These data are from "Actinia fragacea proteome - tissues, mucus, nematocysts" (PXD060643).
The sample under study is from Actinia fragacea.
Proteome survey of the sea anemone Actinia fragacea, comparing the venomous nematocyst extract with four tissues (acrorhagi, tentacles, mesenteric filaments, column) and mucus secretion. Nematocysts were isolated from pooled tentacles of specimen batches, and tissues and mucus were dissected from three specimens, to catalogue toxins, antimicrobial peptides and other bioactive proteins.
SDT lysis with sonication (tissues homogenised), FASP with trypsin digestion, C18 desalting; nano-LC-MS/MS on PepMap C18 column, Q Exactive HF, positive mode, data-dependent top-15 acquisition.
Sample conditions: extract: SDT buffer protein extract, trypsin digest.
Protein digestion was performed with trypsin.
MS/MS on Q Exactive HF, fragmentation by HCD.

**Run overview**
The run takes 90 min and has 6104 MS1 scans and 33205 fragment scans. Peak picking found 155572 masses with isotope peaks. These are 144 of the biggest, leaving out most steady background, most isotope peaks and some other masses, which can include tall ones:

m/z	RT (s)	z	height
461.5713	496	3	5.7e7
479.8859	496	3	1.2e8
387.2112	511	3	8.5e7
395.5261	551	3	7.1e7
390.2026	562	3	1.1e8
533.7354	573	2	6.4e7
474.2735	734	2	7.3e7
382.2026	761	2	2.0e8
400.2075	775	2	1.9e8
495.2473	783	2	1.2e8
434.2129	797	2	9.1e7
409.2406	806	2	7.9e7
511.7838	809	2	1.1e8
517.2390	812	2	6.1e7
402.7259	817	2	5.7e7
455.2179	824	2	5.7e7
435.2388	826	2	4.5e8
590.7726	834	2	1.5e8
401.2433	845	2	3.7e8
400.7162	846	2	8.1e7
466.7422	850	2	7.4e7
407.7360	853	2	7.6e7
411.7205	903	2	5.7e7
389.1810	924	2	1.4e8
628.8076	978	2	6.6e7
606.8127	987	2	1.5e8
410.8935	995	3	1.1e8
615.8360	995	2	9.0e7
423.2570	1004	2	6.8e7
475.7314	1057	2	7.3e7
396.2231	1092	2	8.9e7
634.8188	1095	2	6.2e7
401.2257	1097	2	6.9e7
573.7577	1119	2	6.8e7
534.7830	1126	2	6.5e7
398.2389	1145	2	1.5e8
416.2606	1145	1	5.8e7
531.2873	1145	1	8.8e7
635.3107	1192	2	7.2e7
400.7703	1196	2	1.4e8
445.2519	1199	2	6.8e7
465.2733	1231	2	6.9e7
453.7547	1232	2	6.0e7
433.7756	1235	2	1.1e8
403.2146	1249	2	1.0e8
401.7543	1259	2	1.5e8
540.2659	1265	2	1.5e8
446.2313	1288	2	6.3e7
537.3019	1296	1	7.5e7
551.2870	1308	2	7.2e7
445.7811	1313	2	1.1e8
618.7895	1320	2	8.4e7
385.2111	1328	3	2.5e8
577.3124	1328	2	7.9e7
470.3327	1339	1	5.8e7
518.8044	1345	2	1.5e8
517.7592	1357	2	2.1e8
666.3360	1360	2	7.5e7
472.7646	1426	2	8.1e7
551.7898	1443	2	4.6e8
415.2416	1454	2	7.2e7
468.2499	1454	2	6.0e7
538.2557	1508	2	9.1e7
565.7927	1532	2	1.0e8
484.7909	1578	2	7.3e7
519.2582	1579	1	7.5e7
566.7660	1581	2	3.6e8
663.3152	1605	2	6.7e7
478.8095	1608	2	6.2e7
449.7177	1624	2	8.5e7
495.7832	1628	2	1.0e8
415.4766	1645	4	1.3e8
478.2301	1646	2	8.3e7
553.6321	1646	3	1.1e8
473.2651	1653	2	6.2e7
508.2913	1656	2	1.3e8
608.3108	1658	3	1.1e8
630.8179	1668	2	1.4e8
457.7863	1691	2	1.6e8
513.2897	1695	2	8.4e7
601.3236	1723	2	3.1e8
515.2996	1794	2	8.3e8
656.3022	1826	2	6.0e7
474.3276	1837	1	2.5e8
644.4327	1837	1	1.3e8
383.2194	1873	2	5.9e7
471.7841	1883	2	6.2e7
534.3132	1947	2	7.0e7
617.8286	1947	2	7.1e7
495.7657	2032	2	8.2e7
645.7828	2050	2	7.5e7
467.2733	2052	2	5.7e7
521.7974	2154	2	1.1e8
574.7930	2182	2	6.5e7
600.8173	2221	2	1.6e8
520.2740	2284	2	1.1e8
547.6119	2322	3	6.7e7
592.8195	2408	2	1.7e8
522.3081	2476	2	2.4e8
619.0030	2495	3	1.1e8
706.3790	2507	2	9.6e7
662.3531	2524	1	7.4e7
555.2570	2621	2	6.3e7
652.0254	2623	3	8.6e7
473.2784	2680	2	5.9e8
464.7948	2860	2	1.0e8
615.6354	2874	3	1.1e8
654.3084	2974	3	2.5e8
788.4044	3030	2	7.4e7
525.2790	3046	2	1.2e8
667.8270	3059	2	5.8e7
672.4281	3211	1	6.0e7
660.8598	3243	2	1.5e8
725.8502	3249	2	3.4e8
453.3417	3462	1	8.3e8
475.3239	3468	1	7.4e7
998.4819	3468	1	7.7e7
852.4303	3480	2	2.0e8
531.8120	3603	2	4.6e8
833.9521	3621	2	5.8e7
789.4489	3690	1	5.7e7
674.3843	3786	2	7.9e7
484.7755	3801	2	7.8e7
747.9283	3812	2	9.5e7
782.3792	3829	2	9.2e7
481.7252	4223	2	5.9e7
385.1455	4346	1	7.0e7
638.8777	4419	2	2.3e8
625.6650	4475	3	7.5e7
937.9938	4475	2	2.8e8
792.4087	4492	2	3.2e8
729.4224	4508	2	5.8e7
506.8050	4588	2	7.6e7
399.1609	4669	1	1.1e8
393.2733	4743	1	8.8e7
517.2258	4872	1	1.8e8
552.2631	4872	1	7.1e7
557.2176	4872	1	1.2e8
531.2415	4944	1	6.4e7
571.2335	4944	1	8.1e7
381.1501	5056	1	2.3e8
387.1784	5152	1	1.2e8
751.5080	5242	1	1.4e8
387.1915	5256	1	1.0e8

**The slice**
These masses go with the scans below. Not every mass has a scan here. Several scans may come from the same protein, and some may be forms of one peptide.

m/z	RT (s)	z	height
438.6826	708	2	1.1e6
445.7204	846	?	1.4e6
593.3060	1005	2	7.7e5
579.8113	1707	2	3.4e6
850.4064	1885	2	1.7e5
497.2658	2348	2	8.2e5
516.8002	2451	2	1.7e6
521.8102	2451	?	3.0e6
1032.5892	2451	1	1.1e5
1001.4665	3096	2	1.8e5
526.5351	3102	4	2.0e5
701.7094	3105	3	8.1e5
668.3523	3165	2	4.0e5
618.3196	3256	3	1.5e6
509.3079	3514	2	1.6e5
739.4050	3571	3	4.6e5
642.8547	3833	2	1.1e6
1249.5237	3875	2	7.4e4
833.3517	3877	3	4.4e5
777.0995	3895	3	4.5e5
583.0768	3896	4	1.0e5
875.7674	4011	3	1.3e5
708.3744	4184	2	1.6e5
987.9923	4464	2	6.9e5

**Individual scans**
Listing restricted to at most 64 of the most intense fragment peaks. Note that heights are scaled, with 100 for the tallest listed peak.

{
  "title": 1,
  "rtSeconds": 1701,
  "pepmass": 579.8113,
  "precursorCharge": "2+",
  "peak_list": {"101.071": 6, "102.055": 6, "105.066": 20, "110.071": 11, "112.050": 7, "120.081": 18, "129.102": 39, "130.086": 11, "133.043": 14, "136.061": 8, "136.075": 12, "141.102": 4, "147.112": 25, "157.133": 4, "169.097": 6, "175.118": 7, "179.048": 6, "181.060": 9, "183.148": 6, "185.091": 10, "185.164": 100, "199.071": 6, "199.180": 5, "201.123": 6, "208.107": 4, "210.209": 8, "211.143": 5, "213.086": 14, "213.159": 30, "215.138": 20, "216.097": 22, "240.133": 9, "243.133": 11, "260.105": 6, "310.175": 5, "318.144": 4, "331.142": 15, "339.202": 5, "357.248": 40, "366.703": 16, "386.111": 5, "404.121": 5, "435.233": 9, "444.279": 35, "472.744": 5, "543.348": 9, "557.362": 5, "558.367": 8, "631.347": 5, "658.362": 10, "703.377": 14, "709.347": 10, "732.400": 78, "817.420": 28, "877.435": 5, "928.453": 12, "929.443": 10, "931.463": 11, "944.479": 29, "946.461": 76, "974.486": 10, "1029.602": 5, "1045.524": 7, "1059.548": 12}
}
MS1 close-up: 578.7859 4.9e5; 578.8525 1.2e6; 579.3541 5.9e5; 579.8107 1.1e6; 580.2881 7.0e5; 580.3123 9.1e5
Putative peptide: VIENC(+57.02)VSPLK, probability 0.99
From: Uncharacterized protein LOC116300186 (LOC116300186, A0A6P8I8H0, Actinia tenebrosa)
Assigned peaks: imm(E) at 102.055; y1-H2O at 129.102; y1-NH3 at 130.086; imm(C(cam)) at 133.043; y1 at 147.112; int(PL-CO) at 183.148; int(SP) at 185.091; a2 at 185.164; int(PL) at 211.143; b2 at 213.159; int(IE-CO) at 215.138; int(IE) at 243.133; int(C(+57.02)V) at 260.105; y3 at 357.248; int(ENC(+57.02)-H2O) at 386.111; int(ENC(+57.02)) at 404.121; y4 at 444.279; y5 at 543.348; y6 at 703.377; y7 at 817.420; y8-H2O at 928.453; y8-NH3 at 929.443; y8 at 946.461; y9 at 1059.548

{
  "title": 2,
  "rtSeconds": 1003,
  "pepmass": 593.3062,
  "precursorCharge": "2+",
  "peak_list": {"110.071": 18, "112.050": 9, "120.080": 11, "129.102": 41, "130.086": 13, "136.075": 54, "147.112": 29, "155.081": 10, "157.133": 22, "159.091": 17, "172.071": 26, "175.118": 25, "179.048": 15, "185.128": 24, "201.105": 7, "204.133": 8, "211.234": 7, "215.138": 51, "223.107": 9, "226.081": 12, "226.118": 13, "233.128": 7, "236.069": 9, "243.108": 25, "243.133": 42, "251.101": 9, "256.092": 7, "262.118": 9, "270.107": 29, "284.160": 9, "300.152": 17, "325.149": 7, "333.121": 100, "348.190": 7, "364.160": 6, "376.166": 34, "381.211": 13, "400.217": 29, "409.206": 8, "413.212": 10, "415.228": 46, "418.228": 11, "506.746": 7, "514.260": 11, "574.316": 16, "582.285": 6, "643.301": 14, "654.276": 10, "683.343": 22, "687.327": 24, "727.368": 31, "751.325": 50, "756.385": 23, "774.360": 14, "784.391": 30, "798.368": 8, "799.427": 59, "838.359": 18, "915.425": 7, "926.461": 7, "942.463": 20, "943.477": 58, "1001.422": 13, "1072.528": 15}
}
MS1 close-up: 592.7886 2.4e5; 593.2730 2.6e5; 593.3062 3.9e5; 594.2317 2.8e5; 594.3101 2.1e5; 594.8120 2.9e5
Putative peptide: IEGSPQGVEAAK, probability 0.99
From: Vigilin-like (LOC116290901, A0A6P8HFY0, Actinia tenebrosa)
Assigned peaks: y1-H2O at 129.102; y1-NH3 at 130.086; y1 at 147.112; a2 at 215.138; b2 at 243.133; b3 at 300.152; y8^2 at 400.217; y4 at 418.228; y6 at 574.316; int(PQGVEA) at 582.285; y8 at 799.427; y10-NH3 at 926.461; y10 at 943.477; y11 at 1072.528

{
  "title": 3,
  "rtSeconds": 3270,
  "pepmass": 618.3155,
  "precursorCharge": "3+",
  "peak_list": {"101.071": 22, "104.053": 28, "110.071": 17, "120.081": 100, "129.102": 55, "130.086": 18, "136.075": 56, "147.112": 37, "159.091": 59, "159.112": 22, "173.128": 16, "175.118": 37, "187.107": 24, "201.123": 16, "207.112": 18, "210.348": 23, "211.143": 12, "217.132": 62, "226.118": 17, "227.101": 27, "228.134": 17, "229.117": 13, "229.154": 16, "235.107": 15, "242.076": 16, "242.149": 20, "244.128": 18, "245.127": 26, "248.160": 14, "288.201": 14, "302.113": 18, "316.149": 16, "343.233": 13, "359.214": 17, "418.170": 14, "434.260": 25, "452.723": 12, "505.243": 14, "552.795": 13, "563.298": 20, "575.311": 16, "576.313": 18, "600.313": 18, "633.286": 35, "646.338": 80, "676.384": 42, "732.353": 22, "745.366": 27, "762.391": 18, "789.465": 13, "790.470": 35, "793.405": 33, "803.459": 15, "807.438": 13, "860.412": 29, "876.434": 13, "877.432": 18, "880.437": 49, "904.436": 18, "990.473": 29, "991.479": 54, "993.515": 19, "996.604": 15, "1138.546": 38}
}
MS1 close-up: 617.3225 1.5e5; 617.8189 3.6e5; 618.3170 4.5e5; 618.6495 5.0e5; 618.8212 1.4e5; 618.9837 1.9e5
Putative peptide: DKYPEVQISFPDSSLK, probability 0.99
From: Vigilin-like (LOC116290901, A0A6P8HFY0, Actinia tenebrosa)
Assigned peaks: imm(Q) at 101.071; imm(F) at 120.081; y1-H2O at 129.102; y1-NH3 at 130.086; imm(Y) at 136.075; y1 at 147.112; b2-H2O at 226.118; b2-NH3 at 227.101; b2 at 244.128; y4 at 434.260; b5 at 633.286; y6 at 646.338; b6 at 732.353; y7 at 793.405; b7 at 860.412; y8 at 880.437; y9 at 993.515

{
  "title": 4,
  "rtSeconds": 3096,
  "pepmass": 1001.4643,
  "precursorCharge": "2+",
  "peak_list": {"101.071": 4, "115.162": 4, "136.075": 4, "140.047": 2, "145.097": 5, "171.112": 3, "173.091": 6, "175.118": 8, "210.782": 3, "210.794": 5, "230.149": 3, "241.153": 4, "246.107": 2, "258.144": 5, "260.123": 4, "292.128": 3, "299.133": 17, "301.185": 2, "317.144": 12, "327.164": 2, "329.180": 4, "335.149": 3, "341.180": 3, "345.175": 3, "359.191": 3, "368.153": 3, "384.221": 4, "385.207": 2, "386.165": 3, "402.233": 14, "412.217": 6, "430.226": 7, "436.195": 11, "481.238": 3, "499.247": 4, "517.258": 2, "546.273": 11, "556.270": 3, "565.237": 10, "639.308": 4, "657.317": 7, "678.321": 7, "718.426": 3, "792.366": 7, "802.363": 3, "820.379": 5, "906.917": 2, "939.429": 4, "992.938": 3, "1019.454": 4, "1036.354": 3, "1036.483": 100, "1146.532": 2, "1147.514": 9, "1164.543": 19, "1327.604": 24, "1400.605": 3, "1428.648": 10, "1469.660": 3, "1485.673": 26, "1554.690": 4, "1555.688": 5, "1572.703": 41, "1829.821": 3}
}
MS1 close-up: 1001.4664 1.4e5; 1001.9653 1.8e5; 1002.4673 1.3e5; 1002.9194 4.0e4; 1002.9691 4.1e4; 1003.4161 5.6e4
Putative peptide: TASGISGTYQPFNLETC(+57.02)R, probability 0.99
From: Sorcin-like isoform X1 (LOC116305206, A0A6P8IVC6, Actinia tenebrosa)
Assigned peaks: imm(Q) at 101.071; imm(Y) at 136.075; a2 at 145.097; int(GI) at 171.112; b2 at 173.091; y1 at 175.118; int(SGT) at 246.107; int(SGI) at 258.144; b3 at 260.123; int(YQ) at 292.128; b4-H2O at 299.133; b4 at 317.144; int(ASGI) at 329.180; y2 at 335.149; int(SGIS) at 345.175; int(ISGT) at 359.191; a5 at 402.233; b5-H2O at 412.217; b5 at 430.226; y3 at 436.195; b6-H2O at 499.247; b6 at 517.258; b7-H2O at 556.270; y4 at 565.237; b8-H2O at 657.317; y5 at 678.321; y6 at 792.366; b9-H2O at 820.379; y16-NH3^2 at 906.917; y7 at 939.429; y8-NH3 at 1019.454; y8 at 1036.483; y9-H2O at 1146.532; y9-NH3 at 1147.514; y9 at 1164.543; y10 at 1327.604; y11 at 1428.648; y12 at 1485.673; y13-H2O at 1554.690; y13-NH3 at 1555.688; y13 at 1572.703

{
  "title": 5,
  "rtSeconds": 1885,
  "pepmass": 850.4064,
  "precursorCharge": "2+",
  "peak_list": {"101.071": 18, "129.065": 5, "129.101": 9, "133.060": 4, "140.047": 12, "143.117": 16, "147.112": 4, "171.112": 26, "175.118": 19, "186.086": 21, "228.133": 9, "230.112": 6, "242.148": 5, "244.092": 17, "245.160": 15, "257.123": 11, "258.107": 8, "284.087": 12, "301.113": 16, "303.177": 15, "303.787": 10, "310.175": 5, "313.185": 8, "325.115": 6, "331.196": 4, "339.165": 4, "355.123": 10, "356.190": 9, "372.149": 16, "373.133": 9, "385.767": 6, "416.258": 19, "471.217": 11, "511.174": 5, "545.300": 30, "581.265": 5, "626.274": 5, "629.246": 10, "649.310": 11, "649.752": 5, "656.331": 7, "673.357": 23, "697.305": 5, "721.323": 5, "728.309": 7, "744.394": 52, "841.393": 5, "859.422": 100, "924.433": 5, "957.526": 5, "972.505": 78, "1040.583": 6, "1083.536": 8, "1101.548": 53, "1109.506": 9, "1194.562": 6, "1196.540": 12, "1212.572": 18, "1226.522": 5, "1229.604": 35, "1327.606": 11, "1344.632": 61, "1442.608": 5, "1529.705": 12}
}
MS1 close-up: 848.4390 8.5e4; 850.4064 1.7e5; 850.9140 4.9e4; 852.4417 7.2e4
Putative peptide: VAGQDQEIDAQELQR, probability 0.90
From: Sorcin-like isoform X1 (LOC116305206, A0A6P8IVC6, Actinia tenebrosa)
Assigned peaks: imm(Q) at 101.071; int(AG) at 129.065; a2 at 143.117; b2 at 171.112; y1 at 175.118; int(GQ) at 186.086; b3 at 228.133; int(QE-CO) at 230.112; int(LQ) at 242.148; int(QD) at 244.092; int(AGQ) at 257.123; int(QE) at 258.107; int(GQD) at 301.113; y2 at 303.177; b4-NH3 at 339.165; int(DQE-H2O) at 355.123; b4 at 356.190; int(QDQ) at 372.149; int(DQE) at 373.133; y3 at 416.258; b5 at 471.217; y4 at 545.300; b6-H2O at 581.265; y5-NH3 at 656.331; y5 at 673.357; y6 at 744.394; b8 at 841.393; y7 at 859.422; y8 at 972.505; y9-H2O at 1083.536; y9 at 1101.548; y10-NH3 at 1212.572; y10 at 1229.604; y11-NH3 at 1327.606; y11 at 1344.632; y13 at 1529.705

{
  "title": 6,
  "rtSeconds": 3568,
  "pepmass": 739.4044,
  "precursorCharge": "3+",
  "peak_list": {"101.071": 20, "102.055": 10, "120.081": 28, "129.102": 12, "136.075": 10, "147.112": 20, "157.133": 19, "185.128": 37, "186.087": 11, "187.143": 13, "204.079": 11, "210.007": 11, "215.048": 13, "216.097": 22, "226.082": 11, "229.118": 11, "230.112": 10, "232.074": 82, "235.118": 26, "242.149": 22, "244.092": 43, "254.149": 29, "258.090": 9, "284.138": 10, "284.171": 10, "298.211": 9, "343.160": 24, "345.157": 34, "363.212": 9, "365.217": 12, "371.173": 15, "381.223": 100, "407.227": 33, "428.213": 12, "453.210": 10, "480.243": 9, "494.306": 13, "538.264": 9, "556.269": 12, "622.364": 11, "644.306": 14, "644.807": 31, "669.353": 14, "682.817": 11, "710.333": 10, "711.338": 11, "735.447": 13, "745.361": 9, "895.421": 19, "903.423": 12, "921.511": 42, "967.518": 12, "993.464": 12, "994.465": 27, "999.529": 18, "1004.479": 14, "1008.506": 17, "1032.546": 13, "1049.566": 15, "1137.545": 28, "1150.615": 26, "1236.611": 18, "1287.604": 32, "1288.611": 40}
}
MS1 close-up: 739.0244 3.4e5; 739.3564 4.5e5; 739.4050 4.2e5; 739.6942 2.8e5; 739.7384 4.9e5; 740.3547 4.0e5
Putative peptide: LAIQNELANVTQGEIQIPHK, probability 0.99
From: Vigilin-like (LOC116290901, A0A6P8HFY0, Actinia tenebrosa)
Assigned peaks: imm(Q) at 101.071; imm(E) at 102.055; y1-H2O at 129.102; y1 at 147.112; a2 at 157.133; b2 at 185.128; y2 at 284.171; b3 at 298.211; y3-H2O at 363.212; y3 at 381.223; int(NELA) at 428.213; y4 at 494.306; y5 at 622.364; b6 at 669.353; y6 at 735.447; y8 at 921.511; b9 at 967.518; y9-NH3 at 1032.546; y9 at 1049.566; y10 at 1150.615

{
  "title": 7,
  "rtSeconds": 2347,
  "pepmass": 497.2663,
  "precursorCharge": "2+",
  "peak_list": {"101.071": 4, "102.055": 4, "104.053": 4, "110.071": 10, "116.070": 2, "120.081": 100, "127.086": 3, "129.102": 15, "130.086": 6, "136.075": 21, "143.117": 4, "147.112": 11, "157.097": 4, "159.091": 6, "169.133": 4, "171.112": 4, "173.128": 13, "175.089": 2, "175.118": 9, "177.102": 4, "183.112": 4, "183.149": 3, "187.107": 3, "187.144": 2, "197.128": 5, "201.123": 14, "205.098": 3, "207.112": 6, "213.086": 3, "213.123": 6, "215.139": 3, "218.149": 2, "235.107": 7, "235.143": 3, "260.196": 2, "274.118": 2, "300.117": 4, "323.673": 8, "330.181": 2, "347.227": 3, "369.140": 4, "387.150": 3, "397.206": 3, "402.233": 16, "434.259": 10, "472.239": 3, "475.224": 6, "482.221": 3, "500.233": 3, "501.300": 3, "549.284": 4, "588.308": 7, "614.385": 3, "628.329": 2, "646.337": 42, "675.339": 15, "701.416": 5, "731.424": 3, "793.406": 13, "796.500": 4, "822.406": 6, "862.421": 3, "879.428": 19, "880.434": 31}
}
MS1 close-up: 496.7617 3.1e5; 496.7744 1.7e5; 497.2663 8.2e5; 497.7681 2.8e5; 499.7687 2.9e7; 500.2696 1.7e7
Against scan 3, the neutral mass is about 859.41 Da lighter. Shared peaks include that scan's y1, y4, y6, y7 and y8.
Putative peptide: ISFPDSSLK, probability 0.99
From: Vigilin-like (LOC116290901, A0A6P8HFY0, Actinia tenebrosa)
Assigned peaks: imm(F) at 120.081; y1-H2O at 129.102; y1-NH3 at 130.086; y1 at 147.112; a2 at 173.128; b2-H2O at 183.112; b2 at 201.123; int(SF-CO) at 207.112; int(PD) at 213.086; int(SF) at 235.107; y2 at 260.196; int(PDS) at 300.117; y6^2 at 323.673; b3-H2O at 330.181; y3 at 347.227; int(PDSS) at 387.150; y7^2 at 397.206; y4 at 434.259; int(PDSSL) at 500.233; y5 at 549.284; y6-H2O at 628.329; y6 at 646.337; y7 at 793.406; y8-H2O at 862.421; y8 at 880.434

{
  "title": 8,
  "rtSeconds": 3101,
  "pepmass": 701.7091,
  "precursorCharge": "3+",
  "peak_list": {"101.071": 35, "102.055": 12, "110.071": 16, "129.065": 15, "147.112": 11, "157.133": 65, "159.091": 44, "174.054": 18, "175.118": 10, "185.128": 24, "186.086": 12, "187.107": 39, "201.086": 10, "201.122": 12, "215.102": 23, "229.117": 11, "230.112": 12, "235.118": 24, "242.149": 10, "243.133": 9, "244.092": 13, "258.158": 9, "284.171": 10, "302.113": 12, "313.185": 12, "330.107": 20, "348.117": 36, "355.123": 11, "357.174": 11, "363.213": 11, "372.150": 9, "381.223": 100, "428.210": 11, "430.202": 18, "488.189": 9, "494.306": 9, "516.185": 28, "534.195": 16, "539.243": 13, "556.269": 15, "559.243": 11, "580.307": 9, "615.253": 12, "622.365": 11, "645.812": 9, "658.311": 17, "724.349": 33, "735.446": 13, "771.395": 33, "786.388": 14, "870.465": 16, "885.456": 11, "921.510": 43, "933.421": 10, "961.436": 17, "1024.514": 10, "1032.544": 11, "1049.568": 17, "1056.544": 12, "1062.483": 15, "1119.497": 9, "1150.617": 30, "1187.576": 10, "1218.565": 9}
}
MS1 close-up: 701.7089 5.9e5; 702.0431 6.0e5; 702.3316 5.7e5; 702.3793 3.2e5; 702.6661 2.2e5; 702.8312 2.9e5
Compared with scan 6, this peptide measures about 113.09 Da lighter. The peaks in common include that scan's y2, y3, y4, y5, y6, y8, y9 and y10. Moved by the same mass: scan 6's b3 to 185.128 (b2 here), b6 to 556.269 (b5 here).
Putative peptide: AIQNELANVTQGEIQIPHK, probability 0.99
From: Vigilin-like (LOC116290901, A0A6P8HFY0, Actinia tenebrosa)
Assigned peaks: imm(Q) at 101.071; imm(E) at 102.055; imm(H) at 110.071; y1 at 147.112; a2 at 157.133; b2 at 185.128; y2 at 284.171; b3 at 313.185; int(NEL) at 357.174; y3-H2O at 363.213; int(QNE) at 372.150; y3 at 381.223; int(NELA) at 428.210; y4 at 494.306; b5-NH3 at 539.243; b5 at 556.269; y5 at 622.365; y6 at 735.446; y8 at 921.510; y9-NH3 at 1032.544; y9 at 1049.568; y10 at 1150.617

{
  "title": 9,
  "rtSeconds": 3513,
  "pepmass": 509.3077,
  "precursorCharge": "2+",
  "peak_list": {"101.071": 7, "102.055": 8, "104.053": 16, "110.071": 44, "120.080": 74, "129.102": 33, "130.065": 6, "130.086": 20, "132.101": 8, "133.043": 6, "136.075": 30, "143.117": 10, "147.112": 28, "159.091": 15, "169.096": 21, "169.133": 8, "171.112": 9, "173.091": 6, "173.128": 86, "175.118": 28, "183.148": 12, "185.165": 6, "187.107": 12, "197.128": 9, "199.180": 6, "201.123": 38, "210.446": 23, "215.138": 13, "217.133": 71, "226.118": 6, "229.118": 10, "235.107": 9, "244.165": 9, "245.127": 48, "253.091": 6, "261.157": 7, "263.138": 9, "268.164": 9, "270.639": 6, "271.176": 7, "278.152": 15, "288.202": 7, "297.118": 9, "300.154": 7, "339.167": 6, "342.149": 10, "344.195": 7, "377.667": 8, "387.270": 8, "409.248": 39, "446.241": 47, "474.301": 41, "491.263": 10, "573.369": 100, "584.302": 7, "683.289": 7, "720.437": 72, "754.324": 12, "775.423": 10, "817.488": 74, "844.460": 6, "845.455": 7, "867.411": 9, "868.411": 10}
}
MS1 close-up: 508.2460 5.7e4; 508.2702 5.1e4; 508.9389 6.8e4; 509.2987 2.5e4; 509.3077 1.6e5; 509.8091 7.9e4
Putative peptide: SIPFVSVLR, probability 0.99
From: UPF0686 protein C11orf1 homolog (LOC116297992, A0A6P8I405, Actinia tenebrosa)
Assigned peaks: imm(F) at 120.080; int(VS-H2O) at 169.096; a2 at 173.128; y1 at 175.118; int(VS) at 187.107; b2 at 201.123; int(PF-CO) at 217.133; int(PF) at 245.127; y2-NH3 at 271.176; y2 at 288.202; int(PFV) at 344.195; y3 at 387.270; y7^2 at 409.248; y4 at 474.301; y5 at 573.369; y6 at 720.437; y7 at 817.488

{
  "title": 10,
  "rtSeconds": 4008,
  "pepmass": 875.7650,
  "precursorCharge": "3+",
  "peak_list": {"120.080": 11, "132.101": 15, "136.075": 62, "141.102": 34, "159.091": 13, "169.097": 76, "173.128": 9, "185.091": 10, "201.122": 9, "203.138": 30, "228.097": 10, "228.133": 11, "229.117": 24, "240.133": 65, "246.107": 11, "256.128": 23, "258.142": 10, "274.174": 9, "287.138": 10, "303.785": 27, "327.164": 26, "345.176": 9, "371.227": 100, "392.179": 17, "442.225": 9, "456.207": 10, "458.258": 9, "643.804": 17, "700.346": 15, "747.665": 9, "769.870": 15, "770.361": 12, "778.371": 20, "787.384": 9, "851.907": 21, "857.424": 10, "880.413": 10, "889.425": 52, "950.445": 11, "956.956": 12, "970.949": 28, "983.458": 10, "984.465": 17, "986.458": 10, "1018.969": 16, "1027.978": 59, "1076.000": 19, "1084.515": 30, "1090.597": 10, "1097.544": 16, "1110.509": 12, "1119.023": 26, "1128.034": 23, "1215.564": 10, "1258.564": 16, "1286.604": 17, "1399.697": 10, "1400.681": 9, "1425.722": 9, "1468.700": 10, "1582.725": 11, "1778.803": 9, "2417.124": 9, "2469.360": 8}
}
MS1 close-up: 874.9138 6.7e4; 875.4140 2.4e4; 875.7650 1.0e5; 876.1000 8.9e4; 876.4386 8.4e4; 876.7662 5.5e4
Putative peptide: SGTVEPHELHQALSSFGYNLSPAAL, probability 0.99
From: Sorcin-like isoform X1 (LOC116305206, A0A6P8IVC6, Actinia tenebrosa)
Assigned peaks: imm(F) at 120.080; y1 at 132.101; imm(Y) at 136.075; int(PA-CO) at 141.102; int(PA) at 169.097; int(TV-CO) at 173.128; int(SP) at 185.091; int(TV) at 201.122; y2 at 203.138; b3-H2O at 228.097; int(NL) at 228.133; int(VE) at 229.117; int(PAA) at 240.133; b3 at 246.107; int(SPA) at 256.128; int(GTV) at 258.142; y3 at 274.174; b4-H2O at 327.164; b4 at 345.176; y4 at 371.227; b5-H2O at 456.207; y5 at 458.258; b12^2 at 643.804; b13^2 at 700.346; b15-H2O^2 at 778.371; b15^2 at 787.384; b16-H2O^2 at 851.907; b17-H2O^2 at 880.413; b17^2 at 889.425; b9 at 950.445; b18^2 at 970.949; b19-H2O^2 at 1018.969; b19^2 at 1027.978; b20-NH3^2 at 1076.000; b20^2 at 1084.515; b21-H2O^2 at 1119.023; b21^2 at 1128.034; b11 at 1215.564; b12 at 1286.604; b13 at 1399.697; b14-H2O at 1468.700

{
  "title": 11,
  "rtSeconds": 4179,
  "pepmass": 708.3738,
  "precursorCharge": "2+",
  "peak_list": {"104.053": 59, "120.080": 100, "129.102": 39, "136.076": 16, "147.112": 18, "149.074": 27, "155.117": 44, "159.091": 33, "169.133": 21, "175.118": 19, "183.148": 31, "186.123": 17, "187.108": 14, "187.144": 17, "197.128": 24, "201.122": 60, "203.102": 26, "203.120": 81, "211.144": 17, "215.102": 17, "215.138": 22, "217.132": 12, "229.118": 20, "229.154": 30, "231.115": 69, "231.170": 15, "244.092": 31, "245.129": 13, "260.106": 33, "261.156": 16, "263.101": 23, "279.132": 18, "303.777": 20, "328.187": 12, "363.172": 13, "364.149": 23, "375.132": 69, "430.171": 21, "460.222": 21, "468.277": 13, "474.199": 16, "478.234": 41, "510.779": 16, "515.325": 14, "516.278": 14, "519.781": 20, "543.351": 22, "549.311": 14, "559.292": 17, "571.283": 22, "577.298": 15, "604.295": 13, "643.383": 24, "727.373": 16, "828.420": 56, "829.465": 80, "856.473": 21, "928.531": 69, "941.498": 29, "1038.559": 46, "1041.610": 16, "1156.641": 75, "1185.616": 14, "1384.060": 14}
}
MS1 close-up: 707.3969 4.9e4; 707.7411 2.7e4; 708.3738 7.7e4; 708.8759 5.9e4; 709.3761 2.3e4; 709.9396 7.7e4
Putative peptide: MQDIVWQLINR, probability 0.98
From: 1,4-alpha-glucan-branching enzyme-like isoform X1 (LOC116300890, A0A6P8IG85, Actinia tenebrosa)
Assigned peaks: imm(M) at 104.053; imm(W) at 159.091; y1 at 175.118; b2 at 260.106; int(DIV) at 328.187; b3 at 375.132; y4 at 515.325; y5 at 643.383; y6 at 829.465; y7 at 928.531; y8 at 1041.610; y9 at 1156.641

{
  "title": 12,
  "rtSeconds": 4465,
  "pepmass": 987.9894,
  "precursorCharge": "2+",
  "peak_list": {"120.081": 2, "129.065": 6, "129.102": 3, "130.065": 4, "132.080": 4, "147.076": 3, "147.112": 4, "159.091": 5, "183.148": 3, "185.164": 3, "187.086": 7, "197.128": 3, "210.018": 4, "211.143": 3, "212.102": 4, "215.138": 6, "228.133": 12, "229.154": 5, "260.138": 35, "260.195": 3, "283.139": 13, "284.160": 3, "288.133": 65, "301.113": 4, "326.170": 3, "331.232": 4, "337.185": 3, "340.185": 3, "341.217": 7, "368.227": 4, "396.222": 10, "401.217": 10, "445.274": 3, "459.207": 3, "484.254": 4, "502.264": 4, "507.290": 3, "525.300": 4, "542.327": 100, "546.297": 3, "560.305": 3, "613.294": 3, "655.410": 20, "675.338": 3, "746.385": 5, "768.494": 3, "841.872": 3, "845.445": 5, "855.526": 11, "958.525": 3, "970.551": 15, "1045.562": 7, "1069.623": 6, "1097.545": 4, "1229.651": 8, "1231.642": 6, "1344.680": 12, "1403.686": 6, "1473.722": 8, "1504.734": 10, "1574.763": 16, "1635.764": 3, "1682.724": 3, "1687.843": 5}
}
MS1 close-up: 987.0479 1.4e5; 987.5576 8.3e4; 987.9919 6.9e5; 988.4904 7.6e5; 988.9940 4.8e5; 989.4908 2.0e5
Putative peptide: TWLTEDC(+57.02)VDSIIPNALK, probability 0.99
From: Uncharacterized protein LOC116300186 (LOC116300186, A0A6P8I8H0, Actinia tenebrosa)
Assigned peaks: y1-H2O at 129.102; y1 at 147.112; imm(W) at 159.091; int(IP-CO) at 183.148; int(LT-H2O) at 197.128; int(IP) at 211.143; int(PN) at 212.102; int(LT) at 215.138; a2 at 260.138; y2 at 260.195; int(PNA) at 283.139; b2 at 288.133; y3 at 331.232; int(IPNA) at 396.222; b3 at 401.217; y4 at 445.274; int(LTED) at 459.207; b4-H2O at 484.254; b4 at 502.264; y5-NH3 at 525.300; y5 at 542.327; b5-H2O at 613.294; y6 at 655.410; y7 at 768.494; y8 at 855.526; y9 at 970.551; y10 at 1069.623; y11 at 1229.651; y12 at 1344.680; y13 at 1473.722; y14 at 1574.763; y15 at 1687.843

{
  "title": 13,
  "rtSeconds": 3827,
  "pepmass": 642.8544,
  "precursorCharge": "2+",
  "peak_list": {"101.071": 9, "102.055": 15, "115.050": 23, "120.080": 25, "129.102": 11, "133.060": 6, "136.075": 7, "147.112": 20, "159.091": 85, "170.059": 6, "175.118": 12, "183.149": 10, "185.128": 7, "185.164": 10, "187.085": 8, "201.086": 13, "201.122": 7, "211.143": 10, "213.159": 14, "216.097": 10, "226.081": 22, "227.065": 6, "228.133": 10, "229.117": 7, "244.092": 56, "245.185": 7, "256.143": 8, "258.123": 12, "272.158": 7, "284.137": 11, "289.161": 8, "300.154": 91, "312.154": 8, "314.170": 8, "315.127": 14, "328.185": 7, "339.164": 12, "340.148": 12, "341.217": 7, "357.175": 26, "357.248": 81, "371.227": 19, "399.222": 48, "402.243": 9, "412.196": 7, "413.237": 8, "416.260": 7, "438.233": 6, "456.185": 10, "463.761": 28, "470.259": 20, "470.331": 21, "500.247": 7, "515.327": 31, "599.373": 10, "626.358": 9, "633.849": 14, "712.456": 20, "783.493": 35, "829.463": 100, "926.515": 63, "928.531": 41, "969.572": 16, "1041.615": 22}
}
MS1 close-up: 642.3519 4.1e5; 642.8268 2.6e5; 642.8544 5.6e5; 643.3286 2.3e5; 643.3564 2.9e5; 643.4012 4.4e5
Compared with scan 11, the neutral mass is about 131.04 Da lighter. The peaks in common include that scan's y1, y4, y6, y7 and y8. Moved by the same mass: scan 11's b3 to 244.092 (b2 here).
Putative peptide: QDIVWQLINR, probability 0.99
From: 1,4-alpha-glucan-branching enzyme-like isoform X1 (LOC116300890, A0A6P8IG85, Actinia tenebrosa)
Assigned peaks: a1 at 101.071; imm(W) at 159.091; y1 at 175.118; a2 at 216.097; b2-H2O at 226.081; b2-NH3 at 227.065; b2 at 244.092; y2 at 289.161; int(DIV) at 328.185; b3-H2O at 339.164; b3-NH3 at 340.148; int(LIN) at 341.217; b3 at 357.175; y3 at 402.243; b4-H2O at 438.233; y4 at 515.327; y5-NH3 at 626.358; prec-H2O^2 at 633.849; y6 at 829.463; y7 at 928.531; y8 at 1041.615

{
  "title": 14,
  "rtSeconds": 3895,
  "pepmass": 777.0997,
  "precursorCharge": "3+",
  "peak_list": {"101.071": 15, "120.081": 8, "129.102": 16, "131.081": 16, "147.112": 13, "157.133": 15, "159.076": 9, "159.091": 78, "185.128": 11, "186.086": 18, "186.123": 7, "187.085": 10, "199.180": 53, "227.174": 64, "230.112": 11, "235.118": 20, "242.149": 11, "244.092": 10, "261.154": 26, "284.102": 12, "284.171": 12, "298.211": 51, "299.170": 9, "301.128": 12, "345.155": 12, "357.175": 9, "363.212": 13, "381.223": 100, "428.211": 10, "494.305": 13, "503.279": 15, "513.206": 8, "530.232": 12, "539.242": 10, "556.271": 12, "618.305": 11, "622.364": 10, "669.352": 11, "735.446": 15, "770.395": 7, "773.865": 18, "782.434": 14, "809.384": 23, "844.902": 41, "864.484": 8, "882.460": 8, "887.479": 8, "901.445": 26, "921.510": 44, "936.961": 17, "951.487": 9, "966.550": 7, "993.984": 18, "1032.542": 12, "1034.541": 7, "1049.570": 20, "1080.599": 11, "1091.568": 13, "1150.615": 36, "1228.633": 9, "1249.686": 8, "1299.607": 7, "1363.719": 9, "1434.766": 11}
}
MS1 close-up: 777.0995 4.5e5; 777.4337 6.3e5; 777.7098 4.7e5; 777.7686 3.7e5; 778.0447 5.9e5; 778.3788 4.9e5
Against scan 6, this peptide measures about 113.09 Da heavier. Recurring here: scan 6's y2, y3, y4, y5, y6, y8, y9 and y10. Moved by the same mass: scan 6's b2 to 298.211 (b3 here), b6 to 782.434 (b7 here), b9 to 1080.599 (b10 here).
Putative peptide: ILAIQNELANVTQGEIQIPHK, probability 0.99
From: Vigilin-like (LOC116290901, A0A6P8HFY0, Actinia tenebrosa)
Assigned peaks: imm(Q) at 101.071; y1-H2O at 129.102; y1 at 147.112; int(LA-CO) at 157.133; int(LA) at 185.128; int(AN) at 186.086; a2 at 199.180; b2 at 227.174; int(TQ) at 230.112; int(PH) at 235.118; int(IQ) at 242.149; int(NE) at 244.092; y2 at 284.171; b3 at 298.211; int(LAN) at 299.170; int(NEL) at 357.175; y3-H2O at 363.212; y3 at 381.223; int(NELA) at 428.211; y4 at 494.305; y5 at 622.364; y6 at 735.446; b7 at 782.434; y7 at 864.484; y8 at 921.510; y17-NH3^2 at 951.487; b9 at 966.550; y9-NH3 at 1032.542; y9 at 1049.570; b10 at 1080.599; y10 at 1150.615; y11 at 1249.686; y12 at 1363.719; y13 at 1434.766

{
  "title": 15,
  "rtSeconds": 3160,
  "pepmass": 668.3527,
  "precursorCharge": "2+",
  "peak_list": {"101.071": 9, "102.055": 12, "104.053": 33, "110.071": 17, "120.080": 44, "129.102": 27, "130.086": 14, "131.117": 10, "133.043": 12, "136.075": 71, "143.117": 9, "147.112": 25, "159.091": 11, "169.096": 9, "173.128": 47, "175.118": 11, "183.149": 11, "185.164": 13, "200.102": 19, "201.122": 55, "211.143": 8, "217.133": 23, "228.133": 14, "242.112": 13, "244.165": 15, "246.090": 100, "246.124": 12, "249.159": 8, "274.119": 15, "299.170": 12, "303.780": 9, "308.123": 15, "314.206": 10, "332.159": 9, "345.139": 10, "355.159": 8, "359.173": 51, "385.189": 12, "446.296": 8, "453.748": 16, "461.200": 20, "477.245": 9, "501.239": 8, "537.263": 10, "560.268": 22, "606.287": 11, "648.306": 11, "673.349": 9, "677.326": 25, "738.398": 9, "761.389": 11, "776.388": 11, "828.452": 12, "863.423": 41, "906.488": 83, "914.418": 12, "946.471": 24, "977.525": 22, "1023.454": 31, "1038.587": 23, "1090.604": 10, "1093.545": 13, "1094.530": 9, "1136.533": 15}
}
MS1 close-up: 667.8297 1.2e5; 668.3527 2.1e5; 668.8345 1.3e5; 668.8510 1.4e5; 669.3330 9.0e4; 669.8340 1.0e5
Putative peptide: MNLAPAYEVLSK, probability 0.99
From: Endoglycoceramidase-like (LOC116296702, A0A6P8HZA8, Actinia tenebrosa)
Assigned peaks: imm(E) at 102.055; imm(M) at 104.053; y1-H2O at 129.102; y1-NH3 at 130.086; imm(Y) at 136.075; y1 at 147.112; b2 at 246.090; int(NLA) at 299.170; int(PAY) at 332.159; b3 at 359.173; y4 at 446.296; y8^2 at 453.748; int(PAYE) at 461.200; int(PAYEV) at 560.268; int(PAYEVL) at 673.349; y6 at 738.398; y8 at 906.488; y9 at 977.525; y10 at 1090.604

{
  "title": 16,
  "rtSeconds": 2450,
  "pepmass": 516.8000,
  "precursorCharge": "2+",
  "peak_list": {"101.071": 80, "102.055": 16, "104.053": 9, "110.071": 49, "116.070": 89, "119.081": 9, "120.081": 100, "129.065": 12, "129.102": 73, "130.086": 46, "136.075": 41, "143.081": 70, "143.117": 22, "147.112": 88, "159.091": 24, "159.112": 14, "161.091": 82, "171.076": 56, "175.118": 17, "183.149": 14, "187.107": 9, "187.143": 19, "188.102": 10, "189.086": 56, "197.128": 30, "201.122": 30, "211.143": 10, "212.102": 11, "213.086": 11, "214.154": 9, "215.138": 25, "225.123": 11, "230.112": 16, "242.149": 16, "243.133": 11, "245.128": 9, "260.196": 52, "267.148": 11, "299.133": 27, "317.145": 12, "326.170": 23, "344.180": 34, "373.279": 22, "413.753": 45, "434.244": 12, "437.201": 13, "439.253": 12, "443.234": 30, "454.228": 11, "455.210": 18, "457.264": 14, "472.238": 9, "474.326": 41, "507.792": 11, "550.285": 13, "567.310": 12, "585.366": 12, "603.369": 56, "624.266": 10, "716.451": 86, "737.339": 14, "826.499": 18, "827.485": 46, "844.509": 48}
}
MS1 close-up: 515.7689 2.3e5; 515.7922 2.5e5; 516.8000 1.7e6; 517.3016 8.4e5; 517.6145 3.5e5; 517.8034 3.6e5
Putative peptide: STQLETLLK, probability 0.99
From: Uncharacterized protein LOC116300186 (LOC116300186, A0A6P8I8H0, Actinia tenebrosa)
Assigned peaks: imm(Q) at 101.071; imm(E) at 102.055; y1-H2O at 129.102; y1-NH3 at 130.086; y1 at 147.112; a2 at 161.091; b2-H2O at 171.076; int(TL-CO) at 187.143; b2 at 189.086; int(TL-H2O) at 197.128; int(TQ-H2O) at 212.102; int(QL-CO) at 214.154; int(TL) at 215.138; int(LE-H2O) at 225.123; int(TQ) at 230.112; int(QL) at 242.149; int(LE) at 243.133; y2 at 260.196; b3-H2O at 299.133; b3 at 317.145; int(LET-H2O) at 326.170; int(LET) at 344.180; y3 at 373.279; y7-H2O^2 at 413.753; int(LETL) at 457.264; int(TQLE) at 472.238; y4 at 474.326; prec-H2O^2 at 507.792; y5 at 603.369; y6 at 716.451; y7-H2O at 826.499; y7-NH3 at 827.485; y7 at 844.509

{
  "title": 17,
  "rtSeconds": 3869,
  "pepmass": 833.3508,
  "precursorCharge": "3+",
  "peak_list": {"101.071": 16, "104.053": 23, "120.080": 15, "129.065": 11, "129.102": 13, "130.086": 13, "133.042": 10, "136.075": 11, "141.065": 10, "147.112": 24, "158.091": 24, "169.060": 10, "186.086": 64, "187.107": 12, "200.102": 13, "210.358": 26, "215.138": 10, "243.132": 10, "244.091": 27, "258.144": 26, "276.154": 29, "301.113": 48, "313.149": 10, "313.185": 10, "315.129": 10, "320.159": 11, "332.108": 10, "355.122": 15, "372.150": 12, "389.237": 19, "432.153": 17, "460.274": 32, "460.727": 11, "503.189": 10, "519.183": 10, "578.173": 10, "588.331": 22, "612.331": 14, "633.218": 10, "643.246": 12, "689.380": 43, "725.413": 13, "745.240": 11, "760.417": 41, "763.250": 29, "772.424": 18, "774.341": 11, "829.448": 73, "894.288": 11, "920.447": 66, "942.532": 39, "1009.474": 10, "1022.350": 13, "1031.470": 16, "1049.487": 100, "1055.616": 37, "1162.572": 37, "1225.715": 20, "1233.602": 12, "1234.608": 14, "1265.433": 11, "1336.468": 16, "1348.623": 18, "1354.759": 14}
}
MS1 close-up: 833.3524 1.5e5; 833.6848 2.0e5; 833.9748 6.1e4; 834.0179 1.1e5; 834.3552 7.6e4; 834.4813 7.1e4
Putative peptide: NADMSEDMQQDAIEC(+57.02)ATQAIEK, probability 0.99
From: Dynein light chain (LOC116287878, A0A6P8H226, Actinia tenebrosa)
Assigned peaks: imm(Q) at 101.071; imm(M) at 104.053; y1-H2O at 129.102; y1-NH3 at 130.086; imm(C(cam)) at 133.042; y1 at 147.112; a2 at 158.091; b2-NH3 at 169.060; b2 at 186.086; int(QA) at 200.102; int(IE-CO) at 215.138; int(IE) at 243.132; int(QD) at 244.091; y2-H2O at 258.144; y2 at 276.154; b3 at 301.113; int(QAI) at 313.185; int(QDA) at 315.129; int(SED) at 332.108; int(QQD) at 372.150; y3 at 389.237; b4 at 432.153; y4 at 460.274; y8^2 at 460.727; int(DMQQ) at 503.189; b5 at 519.183; y5 at 588.331; y6 at 689.380; b7-H2O at 745.240; y7 at 760.417; b7 at 763.250; b8 at 894.288; y8 at 920.447; b9 at 1022.350; y9-H2O at 1031.470; y9 at 1049.487; y10 at 1162.572; y11 at 1233.602; y11 M+1 at 1234.608; b11 at 1265.433; b12 at 1336.468; y12 at 1348.623

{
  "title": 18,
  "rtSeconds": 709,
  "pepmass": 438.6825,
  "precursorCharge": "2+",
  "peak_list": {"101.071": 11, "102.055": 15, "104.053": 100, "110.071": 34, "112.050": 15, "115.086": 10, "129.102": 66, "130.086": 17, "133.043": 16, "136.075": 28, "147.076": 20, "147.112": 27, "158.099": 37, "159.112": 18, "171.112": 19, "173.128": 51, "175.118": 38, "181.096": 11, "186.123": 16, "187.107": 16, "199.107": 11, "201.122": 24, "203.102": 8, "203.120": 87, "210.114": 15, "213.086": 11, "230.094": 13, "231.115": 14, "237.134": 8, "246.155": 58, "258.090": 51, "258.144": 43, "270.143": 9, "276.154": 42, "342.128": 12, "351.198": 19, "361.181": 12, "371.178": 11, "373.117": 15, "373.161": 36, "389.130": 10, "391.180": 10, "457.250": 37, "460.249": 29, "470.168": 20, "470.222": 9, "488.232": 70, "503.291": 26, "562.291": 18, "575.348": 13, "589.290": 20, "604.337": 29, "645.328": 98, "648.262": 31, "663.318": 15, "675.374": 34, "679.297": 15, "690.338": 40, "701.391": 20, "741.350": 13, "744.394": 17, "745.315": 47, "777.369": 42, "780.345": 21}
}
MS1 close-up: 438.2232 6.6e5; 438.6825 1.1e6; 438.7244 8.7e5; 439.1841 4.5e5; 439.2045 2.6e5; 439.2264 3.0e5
Putative peptide: MPC(+57.02)PDEK, probability 0.99
From: Uncharacterized protein LOC116300186 (LOC116300186, A0A6P8I8H0, Actinia tenebrosa)
Assigned peaks: imm(E) at 102.055; imm(M) at 104.053; y1-H2O at 129.102; y1-NH3 at 130.086; imm(C(cam)) at 133.043; y1 at 147.112; y2-H2O at 258.144; y2 at 276.154; int(PDE) at 342.128; int(C(+57.02)PD) at 373.117; y6^2 at 373.161; b3 at 389.130; y3 at 391.180; int(PC(+57.02)PD) at 470.168; y4-H2O at 470.222; y4 at 488.232; y5 at 648.262; y6 at 745.315

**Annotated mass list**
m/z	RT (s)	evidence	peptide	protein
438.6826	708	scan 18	MPC(+57.02)PDEK	Uncharacterized protein LOC116300186 (A0A6P8I8H0)
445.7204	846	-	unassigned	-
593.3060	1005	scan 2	IEGSPQGVEAAK	Vigilin-like (A0A6P8HFY0)
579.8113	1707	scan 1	VIENC(+57.02)VSPLK	Uncharacterized protein LOC116300186 (A0A6P8I8H0)
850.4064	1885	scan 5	VAGQDQEIDAQELQR	Sorcin-like isoform X1 (A0A6P8IVC6)
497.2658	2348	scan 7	ISFPDSSLK	Vigilin-like (A0A6P8HFY0)
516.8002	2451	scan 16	STQLETLLK	Uncharacterized protein LOC116300186 (A0A6P8I8H0)
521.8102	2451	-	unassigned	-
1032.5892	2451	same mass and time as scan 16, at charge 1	STQLETLLK	Uncharacterized protein LOC116300186 (A0A6P8I8H0)
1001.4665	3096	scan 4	TASGISGTYQPFNLETC(+57.02)R	Sorcin-like isoform X1 (A0A6P8IVC6)
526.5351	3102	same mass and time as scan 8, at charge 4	AIQNELANVTQGEIQIPHK	Vigilin-like (A0A6P8HFY0)
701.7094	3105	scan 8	AIQNELANVTQGEIQIPHK	Vigilin-like (A0A6P8HFY0)
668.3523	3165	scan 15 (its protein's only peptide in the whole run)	MNLAPAYEVLSK	Endoglycoceramidase-like (A0A6P8HZA8) (rests on one peptide)
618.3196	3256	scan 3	DKYPEVQISFPDSSLK	Vigilin-like (A0A6P8HFY0)
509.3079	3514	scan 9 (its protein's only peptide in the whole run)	SIPFVSVLR	UPF0686 protein C11orf1 homolog (A0A6P8I405) (rests on one peptide)
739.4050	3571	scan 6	LAIQNELANVTQGEIQIPHK	Vigilin-like (A0A6P8HFY0)
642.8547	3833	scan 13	QDIVWQLINR	1,4-alpha-glucan-branching enzyme-like isoform X1 (A0A6P8IG85)
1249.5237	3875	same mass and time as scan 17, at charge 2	NADMSEDMQQDAIEC(+57.02)ATQAIEK	Dynein light chain (A0A6P8H226)
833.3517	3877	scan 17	NADMSEDMQQDAIEC(+57.02)ATQAIEK	Dynein light chain (A0A6P8H226)
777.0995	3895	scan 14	ILAIQNELANVTQGEIQIPHK	Vigilin-like (A0A6P8HFY0)
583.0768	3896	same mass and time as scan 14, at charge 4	ILAIQNELANVTQGEIQIPHK	Vigilin-like (A0A6P8HFY0)
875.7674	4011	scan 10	SGTVEPHELHQALSSFGYNLSPAAL	Sorcin-like isoform X1 (A0A6P8IVC6)
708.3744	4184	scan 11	MQDIVWQLINR	1,4-alpha-glucan-branching enzyme-like isoform X1 (A0A6P8IG85)
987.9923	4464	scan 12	TWLTEDC(+57.02)VDSIIPNALK	Uncharacterized protein LOC116300186 (A0A6P8I8H0)

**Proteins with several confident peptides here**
- Scans 1, 12, 16 and 18: 4 peptides of Uncharacterized protein LOC116300186 (LOC116300186, A0A6P8I8H0, Actinia tenebrosa). These scans cover residues 254-262, 402-418, 436-445 and 610-616 of its 626 residues.
- Scans 2, 3, 6, 7, 8 and 14: 6 peptides of Vigilin-like (LOC116290901, A0A6P8HFY0, Actinia tenebrosa). These scans cover residues 496-507, 548-563 and 656-676 of its 1288 residues.
- Scans 4, 5 and 10: 3 peptides of Sorcin-like isoform X1 (LOC116305206, A0A6P8IVC6, Actinia tenebrosa). These scans cover residues 34-48, 51-68 and 109-133 of its 190 residues.
- Scans 11 and 13: 2 peptides of 1,4-alpha-glucan-branching enzyme-like isoform X1 (LOC116300890, A0A6P8IG85, Actinia tenebrosa). These scans cover residues 456-466 of its 534 residues.